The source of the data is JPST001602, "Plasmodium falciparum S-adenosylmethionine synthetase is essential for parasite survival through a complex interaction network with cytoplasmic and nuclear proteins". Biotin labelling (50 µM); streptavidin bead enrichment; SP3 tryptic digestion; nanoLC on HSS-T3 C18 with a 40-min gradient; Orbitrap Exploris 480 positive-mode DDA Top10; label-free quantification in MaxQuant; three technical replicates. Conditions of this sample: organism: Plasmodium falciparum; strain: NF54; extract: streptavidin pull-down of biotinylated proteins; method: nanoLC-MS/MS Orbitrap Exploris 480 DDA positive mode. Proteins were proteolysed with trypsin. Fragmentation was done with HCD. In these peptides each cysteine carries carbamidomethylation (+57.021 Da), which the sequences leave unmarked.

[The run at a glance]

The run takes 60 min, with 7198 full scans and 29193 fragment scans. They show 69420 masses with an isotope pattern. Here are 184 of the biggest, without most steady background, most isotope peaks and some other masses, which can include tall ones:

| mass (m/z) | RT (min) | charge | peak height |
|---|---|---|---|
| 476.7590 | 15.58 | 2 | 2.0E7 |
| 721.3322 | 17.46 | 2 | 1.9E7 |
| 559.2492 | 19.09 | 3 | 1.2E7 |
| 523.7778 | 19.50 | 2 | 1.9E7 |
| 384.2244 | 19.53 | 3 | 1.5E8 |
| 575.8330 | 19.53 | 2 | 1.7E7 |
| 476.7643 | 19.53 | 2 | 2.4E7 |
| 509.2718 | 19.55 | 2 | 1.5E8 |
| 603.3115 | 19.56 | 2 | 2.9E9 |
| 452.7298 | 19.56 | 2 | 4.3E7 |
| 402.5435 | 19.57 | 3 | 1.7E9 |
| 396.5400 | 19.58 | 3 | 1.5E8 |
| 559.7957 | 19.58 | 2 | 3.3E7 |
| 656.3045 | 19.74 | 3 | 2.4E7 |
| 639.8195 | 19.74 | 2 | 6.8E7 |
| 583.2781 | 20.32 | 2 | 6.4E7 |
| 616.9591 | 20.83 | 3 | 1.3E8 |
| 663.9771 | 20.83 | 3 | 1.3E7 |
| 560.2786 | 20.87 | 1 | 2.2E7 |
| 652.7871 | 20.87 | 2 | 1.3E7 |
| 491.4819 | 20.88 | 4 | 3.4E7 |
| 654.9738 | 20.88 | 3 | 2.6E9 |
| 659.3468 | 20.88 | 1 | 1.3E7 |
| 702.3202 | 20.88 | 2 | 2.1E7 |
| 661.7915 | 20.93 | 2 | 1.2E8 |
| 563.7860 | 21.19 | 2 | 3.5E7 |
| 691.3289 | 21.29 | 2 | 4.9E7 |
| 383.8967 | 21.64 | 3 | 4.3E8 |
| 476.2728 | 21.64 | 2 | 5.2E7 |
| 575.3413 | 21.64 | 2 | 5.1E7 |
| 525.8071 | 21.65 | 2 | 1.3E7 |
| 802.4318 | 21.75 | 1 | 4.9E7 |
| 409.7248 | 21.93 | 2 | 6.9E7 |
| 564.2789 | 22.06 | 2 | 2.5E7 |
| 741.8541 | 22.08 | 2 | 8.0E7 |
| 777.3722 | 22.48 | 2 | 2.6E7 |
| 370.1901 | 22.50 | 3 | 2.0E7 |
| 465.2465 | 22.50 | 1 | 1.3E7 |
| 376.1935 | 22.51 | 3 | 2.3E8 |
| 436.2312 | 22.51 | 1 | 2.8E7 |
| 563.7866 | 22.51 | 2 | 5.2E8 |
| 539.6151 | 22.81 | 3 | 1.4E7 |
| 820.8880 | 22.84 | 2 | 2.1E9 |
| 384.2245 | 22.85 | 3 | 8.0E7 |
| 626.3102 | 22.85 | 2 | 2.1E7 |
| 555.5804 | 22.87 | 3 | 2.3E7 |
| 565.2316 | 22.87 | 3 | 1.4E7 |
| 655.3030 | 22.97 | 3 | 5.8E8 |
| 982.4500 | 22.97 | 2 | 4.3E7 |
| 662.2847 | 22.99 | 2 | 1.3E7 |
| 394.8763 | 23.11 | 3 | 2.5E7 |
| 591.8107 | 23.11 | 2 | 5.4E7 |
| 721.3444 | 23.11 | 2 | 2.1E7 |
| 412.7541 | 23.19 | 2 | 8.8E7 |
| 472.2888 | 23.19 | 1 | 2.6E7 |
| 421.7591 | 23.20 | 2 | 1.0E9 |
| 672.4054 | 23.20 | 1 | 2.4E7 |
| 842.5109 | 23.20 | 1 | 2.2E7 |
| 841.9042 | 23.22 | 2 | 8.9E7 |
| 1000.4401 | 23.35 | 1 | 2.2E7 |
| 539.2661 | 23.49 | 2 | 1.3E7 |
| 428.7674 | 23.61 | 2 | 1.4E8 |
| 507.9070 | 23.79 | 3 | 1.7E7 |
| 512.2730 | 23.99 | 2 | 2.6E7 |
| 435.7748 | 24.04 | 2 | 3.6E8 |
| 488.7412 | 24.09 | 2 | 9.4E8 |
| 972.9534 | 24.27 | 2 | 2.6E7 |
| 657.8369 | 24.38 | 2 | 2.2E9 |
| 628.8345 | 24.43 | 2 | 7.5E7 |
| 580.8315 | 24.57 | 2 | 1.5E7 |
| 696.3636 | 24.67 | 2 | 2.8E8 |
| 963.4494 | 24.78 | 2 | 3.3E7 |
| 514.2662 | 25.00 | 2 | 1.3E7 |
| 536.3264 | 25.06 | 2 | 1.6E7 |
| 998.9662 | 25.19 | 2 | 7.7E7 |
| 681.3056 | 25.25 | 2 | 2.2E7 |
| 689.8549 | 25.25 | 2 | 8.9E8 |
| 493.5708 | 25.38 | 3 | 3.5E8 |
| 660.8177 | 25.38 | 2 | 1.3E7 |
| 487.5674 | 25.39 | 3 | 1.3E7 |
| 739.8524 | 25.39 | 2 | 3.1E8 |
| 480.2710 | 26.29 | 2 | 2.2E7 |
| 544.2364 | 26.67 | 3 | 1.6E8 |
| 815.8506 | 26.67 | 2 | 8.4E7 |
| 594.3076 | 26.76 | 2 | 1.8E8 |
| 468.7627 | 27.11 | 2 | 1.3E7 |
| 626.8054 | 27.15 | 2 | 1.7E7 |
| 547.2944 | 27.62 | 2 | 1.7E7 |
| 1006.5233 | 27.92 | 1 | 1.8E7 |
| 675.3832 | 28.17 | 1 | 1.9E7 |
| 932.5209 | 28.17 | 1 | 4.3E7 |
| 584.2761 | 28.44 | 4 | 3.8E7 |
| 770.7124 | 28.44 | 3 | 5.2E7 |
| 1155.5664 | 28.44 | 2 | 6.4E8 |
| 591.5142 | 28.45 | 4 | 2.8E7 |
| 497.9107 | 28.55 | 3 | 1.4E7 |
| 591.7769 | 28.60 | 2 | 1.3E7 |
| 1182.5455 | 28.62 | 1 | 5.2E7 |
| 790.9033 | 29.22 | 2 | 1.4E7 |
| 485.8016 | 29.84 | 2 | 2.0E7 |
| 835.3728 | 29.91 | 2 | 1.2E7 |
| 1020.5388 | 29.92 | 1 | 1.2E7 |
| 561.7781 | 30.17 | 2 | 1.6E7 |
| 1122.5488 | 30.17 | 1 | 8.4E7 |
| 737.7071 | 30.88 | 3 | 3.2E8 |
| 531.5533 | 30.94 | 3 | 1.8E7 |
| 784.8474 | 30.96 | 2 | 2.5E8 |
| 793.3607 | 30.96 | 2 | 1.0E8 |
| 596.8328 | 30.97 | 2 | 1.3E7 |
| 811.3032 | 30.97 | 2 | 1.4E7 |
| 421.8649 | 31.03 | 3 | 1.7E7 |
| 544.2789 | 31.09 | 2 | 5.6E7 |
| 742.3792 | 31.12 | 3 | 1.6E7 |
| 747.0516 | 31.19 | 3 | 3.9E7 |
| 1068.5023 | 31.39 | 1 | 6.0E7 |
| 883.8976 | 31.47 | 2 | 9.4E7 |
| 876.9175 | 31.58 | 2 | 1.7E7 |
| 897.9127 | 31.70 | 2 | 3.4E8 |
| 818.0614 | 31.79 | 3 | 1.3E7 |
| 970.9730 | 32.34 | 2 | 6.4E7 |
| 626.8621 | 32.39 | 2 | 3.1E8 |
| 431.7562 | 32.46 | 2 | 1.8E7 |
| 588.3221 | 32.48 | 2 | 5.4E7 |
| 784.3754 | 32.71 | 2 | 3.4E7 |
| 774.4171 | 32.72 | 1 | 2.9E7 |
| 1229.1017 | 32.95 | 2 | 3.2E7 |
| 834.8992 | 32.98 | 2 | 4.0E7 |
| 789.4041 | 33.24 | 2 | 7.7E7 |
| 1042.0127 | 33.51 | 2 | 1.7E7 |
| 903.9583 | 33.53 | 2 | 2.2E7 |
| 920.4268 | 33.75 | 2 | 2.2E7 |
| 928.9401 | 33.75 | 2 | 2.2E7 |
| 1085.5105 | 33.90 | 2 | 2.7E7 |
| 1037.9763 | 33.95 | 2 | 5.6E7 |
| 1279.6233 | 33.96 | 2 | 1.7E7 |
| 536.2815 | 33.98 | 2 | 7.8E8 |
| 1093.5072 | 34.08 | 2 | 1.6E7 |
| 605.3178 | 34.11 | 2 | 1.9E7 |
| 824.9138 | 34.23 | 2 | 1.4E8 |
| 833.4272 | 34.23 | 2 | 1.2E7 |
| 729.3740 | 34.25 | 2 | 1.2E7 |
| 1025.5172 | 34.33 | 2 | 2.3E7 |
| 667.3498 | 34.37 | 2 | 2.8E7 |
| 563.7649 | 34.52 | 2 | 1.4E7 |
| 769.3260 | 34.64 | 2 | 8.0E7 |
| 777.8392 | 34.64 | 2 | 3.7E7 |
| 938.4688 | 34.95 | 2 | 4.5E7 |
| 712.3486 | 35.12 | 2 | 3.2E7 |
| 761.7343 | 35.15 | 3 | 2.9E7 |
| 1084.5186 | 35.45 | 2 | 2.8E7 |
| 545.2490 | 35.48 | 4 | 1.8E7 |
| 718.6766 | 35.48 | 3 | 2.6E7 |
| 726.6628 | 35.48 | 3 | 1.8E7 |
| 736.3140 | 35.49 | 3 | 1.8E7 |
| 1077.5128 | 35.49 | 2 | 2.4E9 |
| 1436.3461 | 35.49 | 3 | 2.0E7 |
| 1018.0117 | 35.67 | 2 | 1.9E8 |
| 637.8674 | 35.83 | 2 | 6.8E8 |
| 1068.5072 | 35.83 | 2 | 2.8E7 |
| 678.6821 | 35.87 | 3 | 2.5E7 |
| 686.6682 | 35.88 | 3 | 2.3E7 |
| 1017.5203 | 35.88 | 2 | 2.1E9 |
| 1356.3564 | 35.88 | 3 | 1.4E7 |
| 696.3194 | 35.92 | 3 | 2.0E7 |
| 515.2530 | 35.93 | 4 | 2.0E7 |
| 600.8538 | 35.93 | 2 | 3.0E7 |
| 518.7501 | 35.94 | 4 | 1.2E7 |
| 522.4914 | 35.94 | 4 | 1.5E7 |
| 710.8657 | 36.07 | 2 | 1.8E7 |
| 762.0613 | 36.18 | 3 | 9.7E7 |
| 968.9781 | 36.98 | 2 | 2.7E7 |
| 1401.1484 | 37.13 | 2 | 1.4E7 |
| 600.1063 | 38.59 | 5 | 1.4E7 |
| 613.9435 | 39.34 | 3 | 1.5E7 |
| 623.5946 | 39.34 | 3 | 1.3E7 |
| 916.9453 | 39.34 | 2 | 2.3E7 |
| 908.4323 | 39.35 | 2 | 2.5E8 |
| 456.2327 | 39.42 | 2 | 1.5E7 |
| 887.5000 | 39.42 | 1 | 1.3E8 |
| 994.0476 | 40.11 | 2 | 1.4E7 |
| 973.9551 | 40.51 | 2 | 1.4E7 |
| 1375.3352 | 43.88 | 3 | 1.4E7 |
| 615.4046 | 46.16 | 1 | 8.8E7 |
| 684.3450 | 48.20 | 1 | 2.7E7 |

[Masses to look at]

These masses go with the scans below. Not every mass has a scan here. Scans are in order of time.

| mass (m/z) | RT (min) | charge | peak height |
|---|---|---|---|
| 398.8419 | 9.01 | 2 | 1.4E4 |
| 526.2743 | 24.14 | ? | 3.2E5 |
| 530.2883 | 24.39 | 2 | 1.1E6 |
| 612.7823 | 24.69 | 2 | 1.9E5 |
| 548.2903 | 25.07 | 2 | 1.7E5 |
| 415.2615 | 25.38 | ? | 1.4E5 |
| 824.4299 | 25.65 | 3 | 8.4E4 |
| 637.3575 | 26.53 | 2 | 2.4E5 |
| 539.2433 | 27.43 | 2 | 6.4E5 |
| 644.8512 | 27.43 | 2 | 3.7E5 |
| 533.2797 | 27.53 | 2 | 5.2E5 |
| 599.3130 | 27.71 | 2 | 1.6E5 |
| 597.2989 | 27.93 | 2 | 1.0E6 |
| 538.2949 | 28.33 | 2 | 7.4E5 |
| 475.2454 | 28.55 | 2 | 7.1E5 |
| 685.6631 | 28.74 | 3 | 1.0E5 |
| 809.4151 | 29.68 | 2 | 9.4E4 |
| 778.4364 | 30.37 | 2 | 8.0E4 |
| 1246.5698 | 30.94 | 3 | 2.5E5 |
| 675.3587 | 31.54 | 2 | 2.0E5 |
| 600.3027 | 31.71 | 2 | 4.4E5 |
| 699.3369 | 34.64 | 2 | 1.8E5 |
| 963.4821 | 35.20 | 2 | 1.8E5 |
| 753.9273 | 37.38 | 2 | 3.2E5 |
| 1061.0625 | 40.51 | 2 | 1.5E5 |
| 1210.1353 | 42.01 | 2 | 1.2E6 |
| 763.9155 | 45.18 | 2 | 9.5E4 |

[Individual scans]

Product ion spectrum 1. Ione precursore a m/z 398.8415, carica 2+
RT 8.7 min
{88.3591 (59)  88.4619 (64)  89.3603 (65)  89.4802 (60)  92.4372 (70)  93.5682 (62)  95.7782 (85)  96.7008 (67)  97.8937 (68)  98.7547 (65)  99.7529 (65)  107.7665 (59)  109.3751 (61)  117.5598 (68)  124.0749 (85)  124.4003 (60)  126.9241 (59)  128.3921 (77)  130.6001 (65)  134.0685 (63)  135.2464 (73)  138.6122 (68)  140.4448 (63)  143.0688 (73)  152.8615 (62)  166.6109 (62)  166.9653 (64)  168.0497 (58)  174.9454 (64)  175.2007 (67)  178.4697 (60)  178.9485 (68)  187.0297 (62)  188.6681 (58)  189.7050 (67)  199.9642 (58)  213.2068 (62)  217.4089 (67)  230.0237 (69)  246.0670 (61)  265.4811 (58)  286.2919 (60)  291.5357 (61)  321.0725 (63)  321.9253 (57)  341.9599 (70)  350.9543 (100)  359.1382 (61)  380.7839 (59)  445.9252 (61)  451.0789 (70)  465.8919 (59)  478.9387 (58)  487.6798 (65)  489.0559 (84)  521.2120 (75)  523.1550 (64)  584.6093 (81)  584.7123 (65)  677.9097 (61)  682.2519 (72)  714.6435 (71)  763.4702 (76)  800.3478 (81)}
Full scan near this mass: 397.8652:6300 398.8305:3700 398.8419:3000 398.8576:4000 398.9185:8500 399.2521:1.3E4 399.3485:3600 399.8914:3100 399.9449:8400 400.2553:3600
Interpretation: unknown

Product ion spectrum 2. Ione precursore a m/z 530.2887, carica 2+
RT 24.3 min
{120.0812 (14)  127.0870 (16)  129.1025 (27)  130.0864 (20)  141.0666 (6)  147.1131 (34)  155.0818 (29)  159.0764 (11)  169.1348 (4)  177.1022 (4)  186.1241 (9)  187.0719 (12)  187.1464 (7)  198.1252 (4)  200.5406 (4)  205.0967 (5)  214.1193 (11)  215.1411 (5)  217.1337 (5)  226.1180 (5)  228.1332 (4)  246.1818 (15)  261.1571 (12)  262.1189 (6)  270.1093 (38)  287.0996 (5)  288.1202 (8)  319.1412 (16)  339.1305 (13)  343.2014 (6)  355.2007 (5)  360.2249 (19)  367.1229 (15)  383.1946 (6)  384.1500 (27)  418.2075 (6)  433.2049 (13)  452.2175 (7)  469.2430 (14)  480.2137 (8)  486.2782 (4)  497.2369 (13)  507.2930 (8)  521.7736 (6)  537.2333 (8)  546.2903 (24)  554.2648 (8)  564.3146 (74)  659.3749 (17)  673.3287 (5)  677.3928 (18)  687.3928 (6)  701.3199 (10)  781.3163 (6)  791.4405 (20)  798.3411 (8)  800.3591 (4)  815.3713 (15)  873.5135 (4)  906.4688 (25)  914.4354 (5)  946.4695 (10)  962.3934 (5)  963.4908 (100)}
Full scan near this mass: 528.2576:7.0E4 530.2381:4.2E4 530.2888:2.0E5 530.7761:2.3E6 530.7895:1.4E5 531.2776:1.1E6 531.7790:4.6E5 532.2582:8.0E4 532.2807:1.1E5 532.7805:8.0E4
Interpretation: GETLILGDNK (prob. 0.99)
Fragment annotation: 147.1131 is y1 +K; 261.1571 is y2 +N; 433.2049 is y4 +GD; 546.2903 is y5 +L; 659.3749 is y6 +I; 873.5135 is y8 +TL; 187.0719 is b2 +GE; 288.1202 is b3 +T; 129.1025 is y1-H2O; 130.0864 is y1-NH3; 270.1093 is b3-H2O; 383.1946 is b4-H2O; 159.0764 is a2; 521.7736 is p-NH3^2+; 287.0996 is GDN internal

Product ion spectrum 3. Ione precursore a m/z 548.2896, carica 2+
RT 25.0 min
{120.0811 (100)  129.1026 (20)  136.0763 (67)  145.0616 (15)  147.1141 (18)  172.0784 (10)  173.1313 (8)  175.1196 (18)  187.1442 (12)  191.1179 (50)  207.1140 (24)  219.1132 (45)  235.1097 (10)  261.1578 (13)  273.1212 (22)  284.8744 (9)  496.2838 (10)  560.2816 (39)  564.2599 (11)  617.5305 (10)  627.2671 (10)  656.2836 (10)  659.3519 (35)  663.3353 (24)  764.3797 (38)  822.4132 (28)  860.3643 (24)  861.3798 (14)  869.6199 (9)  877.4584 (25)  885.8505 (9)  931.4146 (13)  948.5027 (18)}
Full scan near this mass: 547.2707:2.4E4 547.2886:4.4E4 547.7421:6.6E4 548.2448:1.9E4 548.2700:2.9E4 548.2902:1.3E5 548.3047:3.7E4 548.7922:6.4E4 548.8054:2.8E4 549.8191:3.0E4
Interpretation: FALTVDSTNK (prob. 0.99)
Fragment annotation: 147.1141 is y1 +K; 261.1578 is y2 +N; 564.2599 is y5 +DST; 663.3353 is y6 +V; 764.3797 is y7 +T; 877.4584 is y8 +L; 948.5027 is y9 +A; 219.1132 is b2 +FA; 129.1026 is y1-H2O; 191.1179 is a2; 120.0811 is F immonium

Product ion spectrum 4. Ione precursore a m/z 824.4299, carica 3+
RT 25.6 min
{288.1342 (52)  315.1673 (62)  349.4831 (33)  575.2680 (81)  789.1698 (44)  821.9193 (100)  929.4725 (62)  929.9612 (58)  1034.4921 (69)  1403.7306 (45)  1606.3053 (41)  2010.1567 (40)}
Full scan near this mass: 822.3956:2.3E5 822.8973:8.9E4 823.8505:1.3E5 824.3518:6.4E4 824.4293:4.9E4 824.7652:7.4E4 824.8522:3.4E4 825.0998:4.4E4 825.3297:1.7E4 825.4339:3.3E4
Interpretation: LSNLSVGSAPAAAAQVTTEKPSEDK (prob. 0.60); or something else (prob. 0.40)
Fragment annotation: 575.2680 is y5; 288.1342 is y5^2+; 1034.4921 is y9; 821.9193 is y16^2+; 929.4725 is y19^2+ +GSA; 315.1673 is b3 +LSN

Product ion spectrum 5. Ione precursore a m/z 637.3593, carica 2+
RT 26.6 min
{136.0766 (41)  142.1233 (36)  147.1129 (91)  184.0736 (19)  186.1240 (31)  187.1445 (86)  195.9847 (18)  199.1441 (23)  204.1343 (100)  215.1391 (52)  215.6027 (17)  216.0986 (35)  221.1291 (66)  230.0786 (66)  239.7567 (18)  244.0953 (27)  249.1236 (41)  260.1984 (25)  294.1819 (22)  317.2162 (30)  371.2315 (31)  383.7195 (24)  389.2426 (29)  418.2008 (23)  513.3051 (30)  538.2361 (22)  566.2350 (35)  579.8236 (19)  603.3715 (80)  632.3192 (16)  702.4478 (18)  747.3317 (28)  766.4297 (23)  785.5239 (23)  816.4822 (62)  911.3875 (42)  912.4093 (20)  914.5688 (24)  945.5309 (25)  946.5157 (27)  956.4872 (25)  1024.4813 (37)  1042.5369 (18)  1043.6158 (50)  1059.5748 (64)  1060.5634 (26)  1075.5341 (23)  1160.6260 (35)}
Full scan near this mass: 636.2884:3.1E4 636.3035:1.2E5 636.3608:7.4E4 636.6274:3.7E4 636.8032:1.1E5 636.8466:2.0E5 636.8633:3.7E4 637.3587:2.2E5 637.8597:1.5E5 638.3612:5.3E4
Interpretation: LTNENVTIELK (prob. 0.90)
Fragment annotation: 147.1129 is y1 +K; 260.1984 is y2 +L; 389.2426 is y3 +E; 603.3715 is y5 +TI; 702.4478 is y6 +V; 816.4822 is y7 +N; 945.5309 is y8 +E; 1059.5748 is y9 +N; 1160.6260 is y10 +T; 215.1391 is b2 +LT; 371.2315 is y3-H2O; 1042.5369 is y9-NH3; 187.1445 is a2

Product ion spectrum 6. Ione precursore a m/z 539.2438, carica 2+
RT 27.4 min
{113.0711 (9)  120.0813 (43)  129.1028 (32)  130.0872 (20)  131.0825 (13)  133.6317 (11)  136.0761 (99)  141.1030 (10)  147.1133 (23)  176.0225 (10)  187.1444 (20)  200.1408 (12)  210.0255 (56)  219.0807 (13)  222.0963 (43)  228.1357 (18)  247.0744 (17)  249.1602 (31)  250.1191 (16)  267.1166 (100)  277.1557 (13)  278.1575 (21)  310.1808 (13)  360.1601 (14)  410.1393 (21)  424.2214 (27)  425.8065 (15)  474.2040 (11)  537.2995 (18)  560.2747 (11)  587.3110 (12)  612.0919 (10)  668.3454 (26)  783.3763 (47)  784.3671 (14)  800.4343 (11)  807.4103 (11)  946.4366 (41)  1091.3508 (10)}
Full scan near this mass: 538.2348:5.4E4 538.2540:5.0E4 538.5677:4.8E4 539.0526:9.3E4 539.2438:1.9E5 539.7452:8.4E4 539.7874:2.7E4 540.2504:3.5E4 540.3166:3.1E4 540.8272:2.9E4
Interpretation: MYDMLNYK (prob. 0.99)
Fragment annotation: 147.1133 is y1 +K; 310.1808 is y2 +Y; 424.2214 is y3 +N; 537.2995 is y4 +L; 668.3454 is y5 +M; 783.3763 is y6 +D; 946.4366 is y7 +Y; 410.1393 is b3 +MYD; 129.1028 is y1-H2O; 130.0872 is y1-NH3; 267.1166 is a2; 200.1408 is LN-CO internal; 219.0807 is DM-CO internal; 228.1357 is LN internal; 247.0744 is DM internal; 360.1601 is DML internal; 474.2040 is DMLN internal; 136.0761 is Y immonium

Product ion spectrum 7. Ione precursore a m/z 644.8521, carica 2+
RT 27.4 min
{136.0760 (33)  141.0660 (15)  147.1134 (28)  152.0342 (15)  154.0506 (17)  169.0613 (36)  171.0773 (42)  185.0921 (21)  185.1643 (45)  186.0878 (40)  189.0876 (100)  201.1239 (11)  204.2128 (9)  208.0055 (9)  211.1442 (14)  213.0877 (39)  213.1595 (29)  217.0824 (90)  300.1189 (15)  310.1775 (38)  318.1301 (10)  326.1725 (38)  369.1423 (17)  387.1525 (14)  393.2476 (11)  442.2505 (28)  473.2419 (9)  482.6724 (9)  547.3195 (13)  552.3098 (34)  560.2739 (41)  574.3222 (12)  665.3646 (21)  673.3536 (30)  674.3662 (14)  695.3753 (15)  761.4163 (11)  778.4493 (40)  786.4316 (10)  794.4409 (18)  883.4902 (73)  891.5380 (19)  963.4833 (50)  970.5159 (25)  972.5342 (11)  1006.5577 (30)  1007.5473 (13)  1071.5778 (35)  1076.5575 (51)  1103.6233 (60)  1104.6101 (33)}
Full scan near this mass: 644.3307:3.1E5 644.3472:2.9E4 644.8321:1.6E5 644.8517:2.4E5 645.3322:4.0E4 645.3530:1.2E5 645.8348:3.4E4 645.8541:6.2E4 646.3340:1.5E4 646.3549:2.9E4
Interpretation: GQPDIIQQVYK (prob. 0.99)
Fragment annotation: 147.1134 is y1 +K; 310.1775 is y2 +Y; 665.3646 is y5 +QQV; 778.4493 is y6 +I; 891.5380 is y7 +I; 1006.5577 is y8 +D; 1103.6233 is y9 +P; 552.3098 is y9^2+; 186.0878 is b2 +GQ; 761.4163 is y6-NH3; 169.0613 is b2-NH3; 326.1725 is PDI internal; 695.3753 is PDIIQQ internal; 136.0760 is Y immonium

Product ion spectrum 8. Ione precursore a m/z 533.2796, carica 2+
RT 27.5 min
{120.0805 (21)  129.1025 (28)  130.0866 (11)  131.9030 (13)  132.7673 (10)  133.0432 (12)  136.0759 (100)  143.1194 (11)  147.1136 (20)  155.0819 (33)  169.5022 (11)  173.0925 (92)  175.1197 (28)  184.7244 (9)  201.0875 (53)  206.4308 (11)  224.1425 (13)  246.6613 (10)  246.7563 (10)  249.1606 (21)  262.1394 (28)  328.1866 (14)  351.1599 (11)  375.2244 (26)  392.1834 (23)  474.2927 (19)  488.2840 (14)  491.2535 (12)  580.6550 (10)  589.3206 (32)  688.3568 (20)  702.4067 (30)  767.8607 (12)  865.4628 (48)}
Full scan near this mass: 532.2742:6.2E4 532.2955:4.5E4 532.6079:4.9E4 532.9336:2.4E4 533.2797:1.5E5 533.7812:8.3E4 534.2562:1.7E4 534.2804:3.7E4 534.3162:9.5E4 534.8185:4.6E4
Interpretation: AEYLDVIDK (prob. 0.99)
Fragment annotation: 147.1136 is y1 +K; 262.1394 is y2 +D; 375.2244 is y3 +I; 474.2927 is y4 +V; 589.3206 is y5 +D; 702.4067 is y6 +L; 865.4628 is y7 +Y; 201.0875 is b2 +AE; 129.1025 is y1-H2O; 130.0866 is y1-NH3; 173.0925 is a2; 328.1866 is LDV internal; 392.1834 is YLD internal; 491.2535 is YLDV internal; 136.0759 is Y immonium

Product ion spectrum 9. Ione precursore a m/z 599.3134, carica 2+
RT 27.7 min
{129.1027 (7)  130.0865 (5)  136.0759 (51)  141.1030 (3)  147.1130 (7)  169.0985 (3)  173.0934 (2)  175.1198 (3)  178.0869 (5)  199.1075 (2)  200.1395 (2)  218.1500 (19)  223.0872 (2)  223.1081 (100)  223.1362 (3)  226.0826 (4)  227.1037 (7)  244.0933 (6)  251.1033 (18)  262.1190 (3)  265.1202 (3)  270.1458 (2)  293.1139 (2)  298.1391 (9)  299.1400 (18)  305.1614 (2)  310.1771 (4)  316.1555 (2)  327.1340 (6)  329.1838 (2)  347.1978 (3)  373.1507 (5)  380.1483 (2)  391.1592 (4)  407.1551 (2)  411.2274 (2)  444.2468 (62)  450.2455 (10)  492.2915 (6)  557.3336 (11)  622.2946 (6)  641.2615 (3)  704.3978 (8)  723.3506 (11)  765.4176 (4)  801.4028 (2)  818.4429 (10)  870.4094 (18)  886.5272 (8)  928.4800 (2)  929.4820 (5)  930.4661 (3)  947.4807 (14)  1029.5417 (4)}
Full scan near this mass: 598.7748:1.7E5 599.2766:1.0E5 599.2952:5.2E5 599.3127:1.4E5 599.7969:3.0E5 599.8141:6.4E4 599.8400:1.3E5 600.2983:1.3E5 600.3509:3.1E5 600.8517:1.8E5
Interpretation: APTYLNIDYK (prob. 0.99)
Fragment annotation: 147.1130 is y1 +K; 310.1771 is y2 +Y; 765.4176 is y6; 928.4800 is y7 +Y; 169.0985 is b2 +AP; 270.1458 is b3 +T; 129.1027 is y1-H2O; 130.0865 is y1-NH3; 141.1030 is a2; 136.0759 is Y immonium
Likely co-fragmented peptide: SYENFLPEAK, 2+, precursor 599.30. Ions: 218.1500 is y2; 251.1033 is b2; 380.1483 is b3; 444.2468 is y4; 557.3336 is y5; 641.2615 is b5; 704.3978 is y6; 818.4429 is y7; 947.4807 is y8

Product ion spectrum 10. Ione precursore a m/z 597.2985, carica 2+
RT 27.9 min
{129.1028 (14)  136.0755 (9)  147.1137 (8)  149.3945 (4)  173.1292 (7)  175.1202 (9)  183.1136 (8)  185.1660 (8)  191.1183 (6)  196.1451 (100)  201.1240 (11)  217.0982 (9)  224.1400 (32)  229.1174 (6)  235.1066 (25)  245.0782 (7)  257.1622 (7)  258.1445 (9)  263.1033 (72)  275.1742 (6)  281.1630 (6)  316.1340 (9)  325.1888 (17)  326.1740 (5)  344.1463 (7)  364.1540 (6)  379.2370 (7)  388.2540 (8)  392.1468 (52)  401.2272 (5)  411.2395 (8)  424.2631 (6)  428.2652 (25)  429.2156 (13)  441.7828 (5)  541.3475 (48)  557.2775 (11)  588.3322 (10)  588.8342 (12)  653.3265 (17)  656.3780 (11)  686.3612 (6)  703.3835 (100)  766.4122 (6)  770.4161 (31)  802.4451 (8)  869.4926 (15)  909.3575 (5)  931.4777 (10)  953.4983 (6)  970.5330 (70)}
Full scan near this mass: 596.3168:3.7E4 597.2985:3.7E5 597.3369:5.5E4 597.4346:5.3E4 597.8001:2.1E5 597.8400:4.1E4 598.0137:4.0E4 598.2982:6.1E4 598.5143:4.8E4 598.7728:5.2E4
Interpretation: FDEVPSMLQK (prob. 0.99)
Fragment annotation: 147.1137 is y1 +K; 275.1742 is y2 +Q; 388.2540 is y3 +L; 703.3835 is y6 +PSM; 802.4451 is y7 +V; 931.4777 is y8 +E; 263.1033 is b2 +FD; 392.1468 is b3 +E; 129.1028 is y1-H2O; 257.1622 is y2-H2O; 258.1445 is y2-NH3; 686.3612 is y6-NH3; 235.1066 is a2; 364.1540 is a3; 316.1340 is PSM internal; 326.1740 is EVP internal; 344.1463 is DEV internal; 429.2156 is PSML internal; 557.2775 is PSMLQ internal

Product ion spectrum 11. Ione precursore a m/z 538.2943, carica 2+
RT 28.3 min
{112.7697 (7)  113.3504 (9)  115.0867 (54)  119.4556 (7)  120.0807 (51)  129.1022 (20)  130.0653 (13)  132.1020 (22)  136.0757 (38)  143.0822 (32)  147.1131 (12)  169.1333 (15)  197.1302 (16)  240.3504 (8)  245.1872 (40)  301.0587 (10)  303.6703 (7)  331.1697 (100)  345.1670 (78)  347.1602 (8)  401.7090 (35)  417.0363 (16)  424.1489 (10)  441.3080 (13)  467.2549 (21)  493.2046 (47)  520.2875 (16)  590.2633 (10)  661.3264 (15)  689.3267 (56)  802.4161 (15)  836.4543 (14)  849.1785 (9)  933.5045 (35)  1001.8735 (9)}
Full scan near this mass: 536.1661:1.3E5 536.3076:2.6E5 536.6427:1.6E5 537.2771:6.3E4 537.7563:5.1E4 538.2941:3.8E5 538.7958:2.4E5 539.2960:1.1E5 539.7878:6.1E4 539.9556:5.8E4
Interpretation: AAPEEHPVLL (prob. 0.99)
Fragment annotation: 132.1020 is y1 +L; 245.1872 is y2 +L; 441.3080 is y4 +PV; 836.4543 is y7 +EEH; 933.5045 is y8 +P; 467.2549 is y8^2+; 143.0822 is b2 +AA; 115.0867 is a2; 493.2046 is PEEH internal; 689.3267 is PEEHPV internal

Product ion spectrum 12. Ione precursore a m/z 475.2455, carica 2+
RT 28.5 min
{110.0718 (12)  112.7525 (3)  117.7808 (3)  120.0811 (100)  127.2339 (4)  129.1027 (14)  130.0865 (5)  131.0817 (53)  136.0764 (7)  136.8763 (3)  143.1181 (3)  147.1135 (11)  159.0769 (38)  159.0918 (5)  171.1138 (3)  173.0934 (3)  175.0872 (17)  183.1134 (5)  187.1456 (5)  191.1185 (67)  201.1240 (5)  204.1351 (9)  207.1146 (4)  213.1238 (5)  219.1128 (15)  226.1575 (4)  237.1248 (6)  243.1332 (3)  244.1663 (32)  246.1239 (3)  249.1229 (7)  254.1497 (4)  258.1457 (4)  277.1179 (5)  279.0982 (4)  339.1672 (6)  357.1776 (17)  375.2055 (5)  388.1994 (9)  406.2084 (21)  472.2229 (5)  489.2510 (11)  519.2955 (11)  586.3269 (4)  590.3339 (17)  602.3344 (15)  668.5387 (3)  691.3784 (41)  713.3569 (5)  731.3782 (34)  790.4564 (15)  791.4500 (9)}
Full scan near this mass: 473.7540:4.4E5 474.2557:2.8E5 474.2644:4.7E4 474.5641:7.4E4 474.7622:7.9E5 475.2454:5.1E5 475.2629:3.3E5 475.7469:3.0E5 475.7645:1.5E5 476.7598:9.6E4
Interpretation: AFEINMPK (prob. 0.99)
Fragment annotation: 147.1135 is y1 +K; 244.1663 is y2 +P; 375.2055 is y3 +M; 489.2510 is y4 +N; 602.3344 is y5 +I; 731.3782 is y6 +E; 219.1128 is b2 +AF; 129.1027 is y1-H2O; 130.0865 is y1-NH3; 226.1575 is y2-H2O; 472.2229 is y4-NH3; 191.1185 is a2; 243.1332 is EI internal; 249.1229 is FE-CO internal; 277.1179 is FE internal; 339.1672 is EIN-H2O internal; 357.1776 is EIN internal; 120.0811 is F immonium

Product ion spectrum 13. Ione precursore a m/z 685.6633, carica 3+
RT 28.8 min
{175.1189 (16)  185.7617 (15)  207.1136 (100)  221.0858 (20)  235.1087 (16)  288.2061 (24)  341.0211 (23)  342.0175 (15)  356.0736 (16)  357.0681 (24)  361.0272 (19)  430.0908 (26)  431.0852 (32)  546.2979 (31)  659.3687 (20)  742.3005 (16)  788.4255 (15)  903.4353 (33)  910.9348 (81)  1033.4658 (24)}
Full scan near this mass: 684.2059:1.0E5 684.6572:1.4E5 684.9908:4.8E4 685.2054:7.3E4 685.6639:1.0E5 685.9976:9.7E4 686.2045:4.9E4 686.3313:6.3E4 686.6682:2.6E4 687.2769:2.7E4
Interpretation: SFTERPGFTEDEIEEIR (prob. 0.90)
Fragment annotation: 175.1189 is y1 +R; 288.2061 is y2 +I; 546.2979 is y4 +EE; 659.3687 is y5 +I; 788.4255 is y6 +E; 903.4353 is y7 +D; 910.9348 is y15^2+; 235.1087 is b2 +SF; 207.1136 is a2

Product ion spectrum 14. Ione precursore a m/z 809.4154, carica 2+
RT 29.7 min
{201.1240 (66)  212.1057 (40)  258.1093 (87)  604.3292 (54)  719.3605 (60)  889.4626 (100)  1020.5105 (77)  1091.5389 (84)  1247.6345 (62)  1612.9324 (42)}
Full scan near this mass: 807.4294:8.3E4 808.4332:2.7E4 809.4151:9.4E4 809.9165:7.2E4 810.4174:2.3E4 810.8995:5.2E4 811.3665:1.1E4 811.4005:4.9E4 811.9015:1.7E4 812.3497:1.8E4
Interpretation: AADIGVAMGIN(deam)GTEVAK (prob. 0.90)
Fragment annotation: 604.3292 is y6; 719.3605 is y7 +N(deam); 889.4626 is y9 +GI; 1020.5105 is y10 +M; 1091.5389 is y11 +A; 1247.6345 is y13 +GV; 258.1093 is b3 +AAD; 201.1240 is y2-NH3

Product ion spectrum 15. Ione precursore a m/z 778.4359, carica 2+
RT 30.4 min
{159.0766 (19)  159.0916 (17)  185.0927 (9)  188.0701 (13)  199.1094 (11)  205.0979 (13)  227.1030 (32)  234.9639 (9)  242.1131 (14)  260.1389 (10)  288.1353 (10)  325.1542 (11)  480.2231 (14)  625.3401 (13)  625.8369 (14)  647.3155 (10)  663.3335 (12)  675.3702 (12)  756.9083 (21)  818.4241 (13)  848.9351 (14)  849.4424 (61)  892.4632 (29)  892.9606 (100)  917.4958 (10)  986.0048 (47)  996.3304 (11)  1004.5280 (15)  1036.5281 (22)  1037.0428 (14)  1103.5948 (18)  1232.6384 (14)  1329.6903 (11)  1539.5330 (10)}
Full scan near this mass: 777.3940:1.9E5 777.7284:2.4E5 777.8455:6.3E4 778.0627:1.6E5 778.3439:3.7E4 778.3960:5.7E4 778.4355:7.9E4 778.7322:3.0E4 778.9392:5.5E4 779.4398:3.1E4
Interpretation: IIPEVSVTENVVEK (prob. 0.90)
Fragment annotation: 818.4241 is y7; 917.4958 is y8 +V; 1004.5280 is y9 +S; 1103.5948 is y10 +V; 1232.6384 is y11 +E; 1329.6903 is y12 +P

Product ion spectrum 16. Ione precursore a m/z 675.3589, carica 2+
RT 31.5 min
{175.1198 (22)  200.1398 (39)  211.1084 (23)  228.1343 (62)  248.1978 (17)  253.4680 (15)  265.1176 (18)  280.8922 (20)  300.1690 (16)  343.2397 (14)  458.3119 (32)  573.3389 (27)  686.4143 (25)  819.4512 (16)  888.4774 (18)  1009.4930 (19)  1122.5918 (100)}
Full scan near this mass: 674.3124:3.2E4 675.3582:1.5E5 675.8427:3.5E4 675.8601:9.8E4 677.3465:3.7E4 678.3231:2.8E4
Interpretation: VQSFSDIN(deam)GLLR (prob. 0.99)
Fragment annotation: 175.1198 is y1 +R; 458.3119 is y4 +GLL; 573.3389 is y5 +N(deam); 686.4143 is y6 +I; 888.4774 is y8 +SD; 1122.5918 is y10 +SF; 228.1343 is b2 +VQ; 211.1084 is b2-NH3; 200.1398 is a2

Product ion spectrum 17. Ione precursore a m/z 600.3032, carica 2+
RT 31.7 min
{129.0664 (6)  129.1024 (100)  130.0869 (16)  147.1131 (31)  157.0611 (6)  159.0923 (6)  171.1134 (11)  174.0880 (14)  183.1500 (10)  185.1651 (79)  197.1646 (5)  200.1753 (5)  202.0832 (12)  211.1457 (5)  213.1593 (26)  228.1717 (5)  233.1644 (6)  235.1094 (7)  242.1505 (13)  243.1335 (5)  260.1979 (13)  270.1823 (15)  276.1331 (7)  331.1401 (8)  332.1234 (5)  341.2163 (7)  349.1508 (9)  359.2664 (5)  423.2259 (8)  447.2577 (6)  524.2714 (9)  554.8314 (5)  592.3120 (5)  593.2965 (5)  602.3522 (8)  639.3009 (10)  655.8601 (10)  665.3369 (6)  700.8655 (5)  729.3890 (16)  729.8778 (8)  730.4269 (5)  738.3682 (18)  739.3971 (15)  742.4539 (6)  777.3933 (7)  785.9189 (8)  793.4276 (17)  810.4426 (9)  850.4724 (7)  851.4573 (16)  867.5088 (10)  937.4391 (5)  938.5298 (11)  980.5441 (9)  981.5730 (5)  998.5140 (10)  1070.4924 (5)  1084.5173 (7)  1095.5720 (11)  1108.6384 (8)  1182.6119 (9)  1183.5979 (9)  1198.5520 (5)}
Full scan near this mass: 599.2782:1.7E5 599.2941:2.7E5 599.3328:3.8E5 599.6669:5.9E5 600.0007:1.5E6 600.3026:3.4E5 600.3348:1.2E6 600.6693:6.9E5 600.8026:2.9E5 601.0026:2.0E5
Interpretation: NSFLVDTFEK (prob. 0.99)
Fragment annotation: 147.1131 is y1 +K; 423.2259 is y3 +FE; 524.2714 is y4 +T; 639.3009 is y5 +D; 738.3682 is y6 +V; 851.4573 is y7 +L; 998.5140 is y8 +F; 202.0832 is b2 +NS; 349.1508 is b3 +F; 129.1024 is y1-H2O; 130.0869 is y1-NH3; 331.1401 is b3-H2O; 332.1234 is b3-NH3; 174.0880 is a2; 447.2577 is SFLV internal

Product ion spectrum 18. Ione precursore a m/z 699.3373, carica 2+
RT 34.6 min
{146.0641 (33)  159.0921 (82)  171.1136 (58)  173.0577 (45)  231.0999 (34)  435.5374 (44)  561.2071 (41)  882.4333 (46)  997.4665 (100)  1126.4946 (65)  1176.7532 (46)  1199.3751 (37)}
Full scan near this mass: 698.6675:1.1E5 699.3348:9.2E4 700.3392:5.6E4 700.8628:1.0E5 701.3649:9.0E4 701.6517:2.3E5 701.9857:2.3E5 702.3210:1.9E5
Interpretation: GLTEDMTDLFQK (prob. 0.90)
Fragment annotation: 882.4333 is y7; 997.4665 is y8 +D; 1126.4946 is y9 +E; 171.1136 is b2 +GL; 231.0999 is TE internal

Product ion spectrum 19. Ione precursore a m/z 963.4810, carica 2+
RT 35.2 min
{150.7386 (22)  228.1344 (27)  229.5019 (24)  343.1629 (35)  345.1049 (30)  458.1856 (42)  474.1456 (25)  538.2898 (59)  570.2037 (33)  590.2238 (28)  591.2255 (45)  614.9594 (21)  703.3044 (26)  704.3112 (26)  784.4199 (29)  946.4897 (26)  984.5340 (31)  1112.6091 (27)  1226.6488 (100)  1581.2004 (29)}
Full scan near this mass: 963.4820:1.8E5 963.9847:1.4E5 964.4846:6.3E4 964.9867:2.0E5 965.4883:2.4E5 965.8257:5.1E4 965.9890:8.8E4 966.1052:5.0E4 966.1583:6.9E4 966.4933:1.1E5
Interpretation: LNDEDINQSIFVEYVK (prob. 0.90)
Fragment annotation: 538.2898 is y4; 784.4199 is y6 +FV; 984.5340 is y8 +SI; 1112.6091 is y9 +Q; 1226.6488 is y10 +N; 228.1344 is b2 +LN; 343.1629 is b3 +D; 570.2037 is b5-NH3; 474.1456 is NDED internal

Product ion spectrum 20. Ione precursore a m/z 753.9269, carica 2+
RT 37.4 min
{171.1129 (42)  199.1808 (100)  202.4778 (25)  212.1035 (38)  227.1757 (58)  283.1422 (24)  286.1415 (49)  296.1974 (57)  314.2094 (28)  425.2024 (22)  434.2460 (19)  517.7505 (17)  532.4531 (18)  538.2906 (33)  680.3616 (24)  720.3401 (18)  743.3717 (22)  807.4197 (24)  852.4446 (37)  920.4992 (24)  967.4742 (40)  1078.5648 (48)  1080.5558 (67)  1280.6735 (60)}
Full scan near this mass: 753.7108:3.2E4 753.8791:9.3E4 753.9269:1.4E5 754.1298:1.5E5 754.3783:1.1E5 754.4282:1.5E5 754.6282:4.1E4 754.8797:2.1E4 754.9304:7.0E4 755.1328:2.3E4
Interpretation: IISIIDGSGILYDK (prob. 0.99)
Fragment annotation: 425.2024 is y3 +YDK; 538.2906 is y4 +L; 852.4446 is y8; 967.4742 is y9 +D; 1080.5558 is y10 +I; 1280.6735 is y12 +SI; 227.1757 is b2 +II; 314.2094 is b3 +S; 296.1974 is b3-H2O; 199.1808 is a2; 171.1129 is GI internal; 286.1415 is IDG internal

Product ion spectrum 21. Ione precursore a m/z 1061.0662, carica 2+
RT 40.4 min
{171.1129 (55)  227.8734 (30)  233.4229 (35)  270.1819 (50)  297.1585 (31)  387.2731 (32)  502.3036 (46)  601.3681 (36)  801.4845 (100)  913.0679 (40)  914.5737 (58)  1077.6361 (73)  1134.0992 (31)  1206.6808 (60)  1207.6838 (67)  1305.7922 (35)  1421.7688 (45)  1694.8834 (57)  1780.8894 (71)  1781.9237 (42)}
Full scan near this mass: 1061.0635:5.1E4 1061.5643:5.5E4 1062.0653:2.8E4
Interpretation: VAVASGSEDVEYITVVDVLR (prob. 0.99)
Fragment annotation: 387.2731 is y3 +VLR; 502.3036 is y4 +D; 601.3681 is y5 +V; 801.4845 is y7 +TV; 914.5737 is y8 +I; 1077.6361 is y9 +Y; 1206.6808 is y10 +E; 1780.8894 is y16; 171.1129 is b2 +VA; 270.1819 is b3 +V; 1207.6838 is y10 isotope

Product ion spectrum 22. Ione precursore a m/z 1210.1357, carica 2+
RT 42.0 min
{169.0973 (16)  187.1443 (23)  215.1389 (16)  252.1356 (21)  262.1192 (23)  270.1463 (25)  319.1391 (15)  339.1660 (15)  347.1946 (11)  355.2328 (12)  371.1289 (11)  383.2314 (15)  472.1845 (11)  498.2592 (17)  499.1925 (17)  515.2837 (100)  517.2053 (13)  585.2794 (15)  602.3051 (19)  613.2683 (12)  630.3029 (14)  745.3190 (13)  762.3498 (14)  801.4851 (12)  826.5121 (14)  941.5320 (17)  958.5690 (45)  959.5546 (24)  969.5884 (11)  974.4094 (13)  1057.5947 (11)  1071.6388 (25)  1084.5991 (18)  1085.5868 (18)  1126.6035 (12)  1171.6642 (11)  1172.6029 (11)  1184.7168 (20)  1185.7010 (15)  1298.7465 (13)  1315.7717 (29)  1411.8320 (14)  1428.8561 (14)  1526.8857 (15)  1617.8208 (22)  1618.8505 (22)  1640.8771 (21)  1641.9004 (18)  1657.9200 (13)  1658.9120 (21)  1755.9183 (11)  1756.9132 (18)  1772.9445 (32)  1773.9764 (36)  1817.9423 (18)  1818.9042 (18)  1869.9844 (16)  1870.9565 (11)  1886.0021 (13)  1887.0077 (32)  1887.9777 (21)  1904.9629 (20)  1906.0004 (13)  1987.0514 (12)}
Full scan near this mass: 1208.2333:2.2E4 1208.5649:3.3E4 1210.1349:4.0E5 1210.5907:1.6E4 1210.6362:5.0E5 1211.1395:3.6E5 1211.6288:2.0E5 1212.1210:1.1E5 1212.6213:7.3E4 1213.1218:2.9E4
Interpretation: not identified

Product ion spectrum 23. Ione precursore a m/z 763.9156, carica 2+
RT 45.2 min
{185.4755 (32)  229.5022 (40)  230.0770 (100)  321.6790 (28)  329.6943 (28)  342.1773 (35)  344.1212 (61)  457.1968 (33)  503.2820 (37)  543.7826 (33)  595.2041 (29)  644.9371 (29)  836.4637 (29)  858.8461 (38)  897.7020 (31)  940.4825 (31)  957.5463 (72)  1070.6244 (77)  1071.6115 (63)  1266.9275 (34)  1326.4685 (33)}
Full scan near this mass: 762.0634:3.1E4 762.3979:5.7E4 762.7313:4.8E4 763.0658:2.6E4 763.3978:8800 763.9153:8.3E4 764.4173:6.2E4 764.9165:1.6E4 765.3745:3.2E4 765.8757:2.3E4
Interpretation: DNNIINNLIQDLK (prob. 0.90)
Fragment annotation: 503.2820 is y4; 957.5463 is y8; 1070.6244 is y9 +I; 230.0770 is b2 +DN; 344.1212 is b3 +N; 342.1773 is NNI internal

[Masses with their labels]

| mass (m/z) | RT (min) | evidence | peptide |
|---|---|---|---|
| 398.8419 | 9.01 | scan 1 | unassigned |
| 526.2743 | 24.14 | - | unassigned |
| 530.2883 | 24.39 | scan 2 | GETLILGDNK |
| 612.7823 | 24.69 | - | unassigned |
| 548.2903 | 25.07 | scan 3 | FALTVDSTNK |
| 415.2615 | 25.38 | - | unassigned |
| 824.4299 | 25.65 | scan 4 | LSNLSVGSAPAAAAQVTTEKPSEDK (uncertain) |
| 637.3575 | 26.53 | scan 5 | LTNENVTIELK |
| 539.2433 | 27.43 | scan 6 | MYDMLNYK |
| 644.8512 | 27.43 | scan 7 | GQPDIIQQVYK |
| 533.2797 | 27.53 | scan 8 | AEYLDVIDK |
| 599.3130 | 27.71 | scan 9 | APTYLNIDYK |
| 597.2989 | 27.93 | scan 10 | FDEVPSMLQK |
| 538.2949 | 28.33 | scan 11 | AAPEEHPVLL |
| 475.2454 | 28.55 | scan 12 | AFEINMPK |
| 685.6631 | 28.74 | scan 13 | SFTERPGFTEDEIEEIR |
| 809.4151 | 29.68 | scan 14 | AADIGVAMGIN(deam)GTEVAK |
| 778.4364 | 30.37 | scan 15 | IIPEVSVTENVVEK |
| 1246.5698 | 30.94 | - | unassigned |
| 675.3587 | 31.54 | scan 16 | VQSFSDIN(deam)GLLR |
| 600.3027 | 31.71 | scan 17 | NSFLVDTFEK |
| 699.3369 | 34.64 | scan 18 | GLTEDMTDLFQK |
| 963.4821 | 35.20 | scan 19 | LNDEDINQSIFVEYVK |
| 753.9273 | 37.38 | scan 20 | IISIIDGSGILYDK |
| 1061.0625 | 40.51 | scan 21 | VAVASGSEDVEYITVVDVLR |
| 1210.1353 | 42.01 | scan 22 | unassigned |
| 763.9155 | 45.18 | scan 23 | DNNIINNLIQDLK |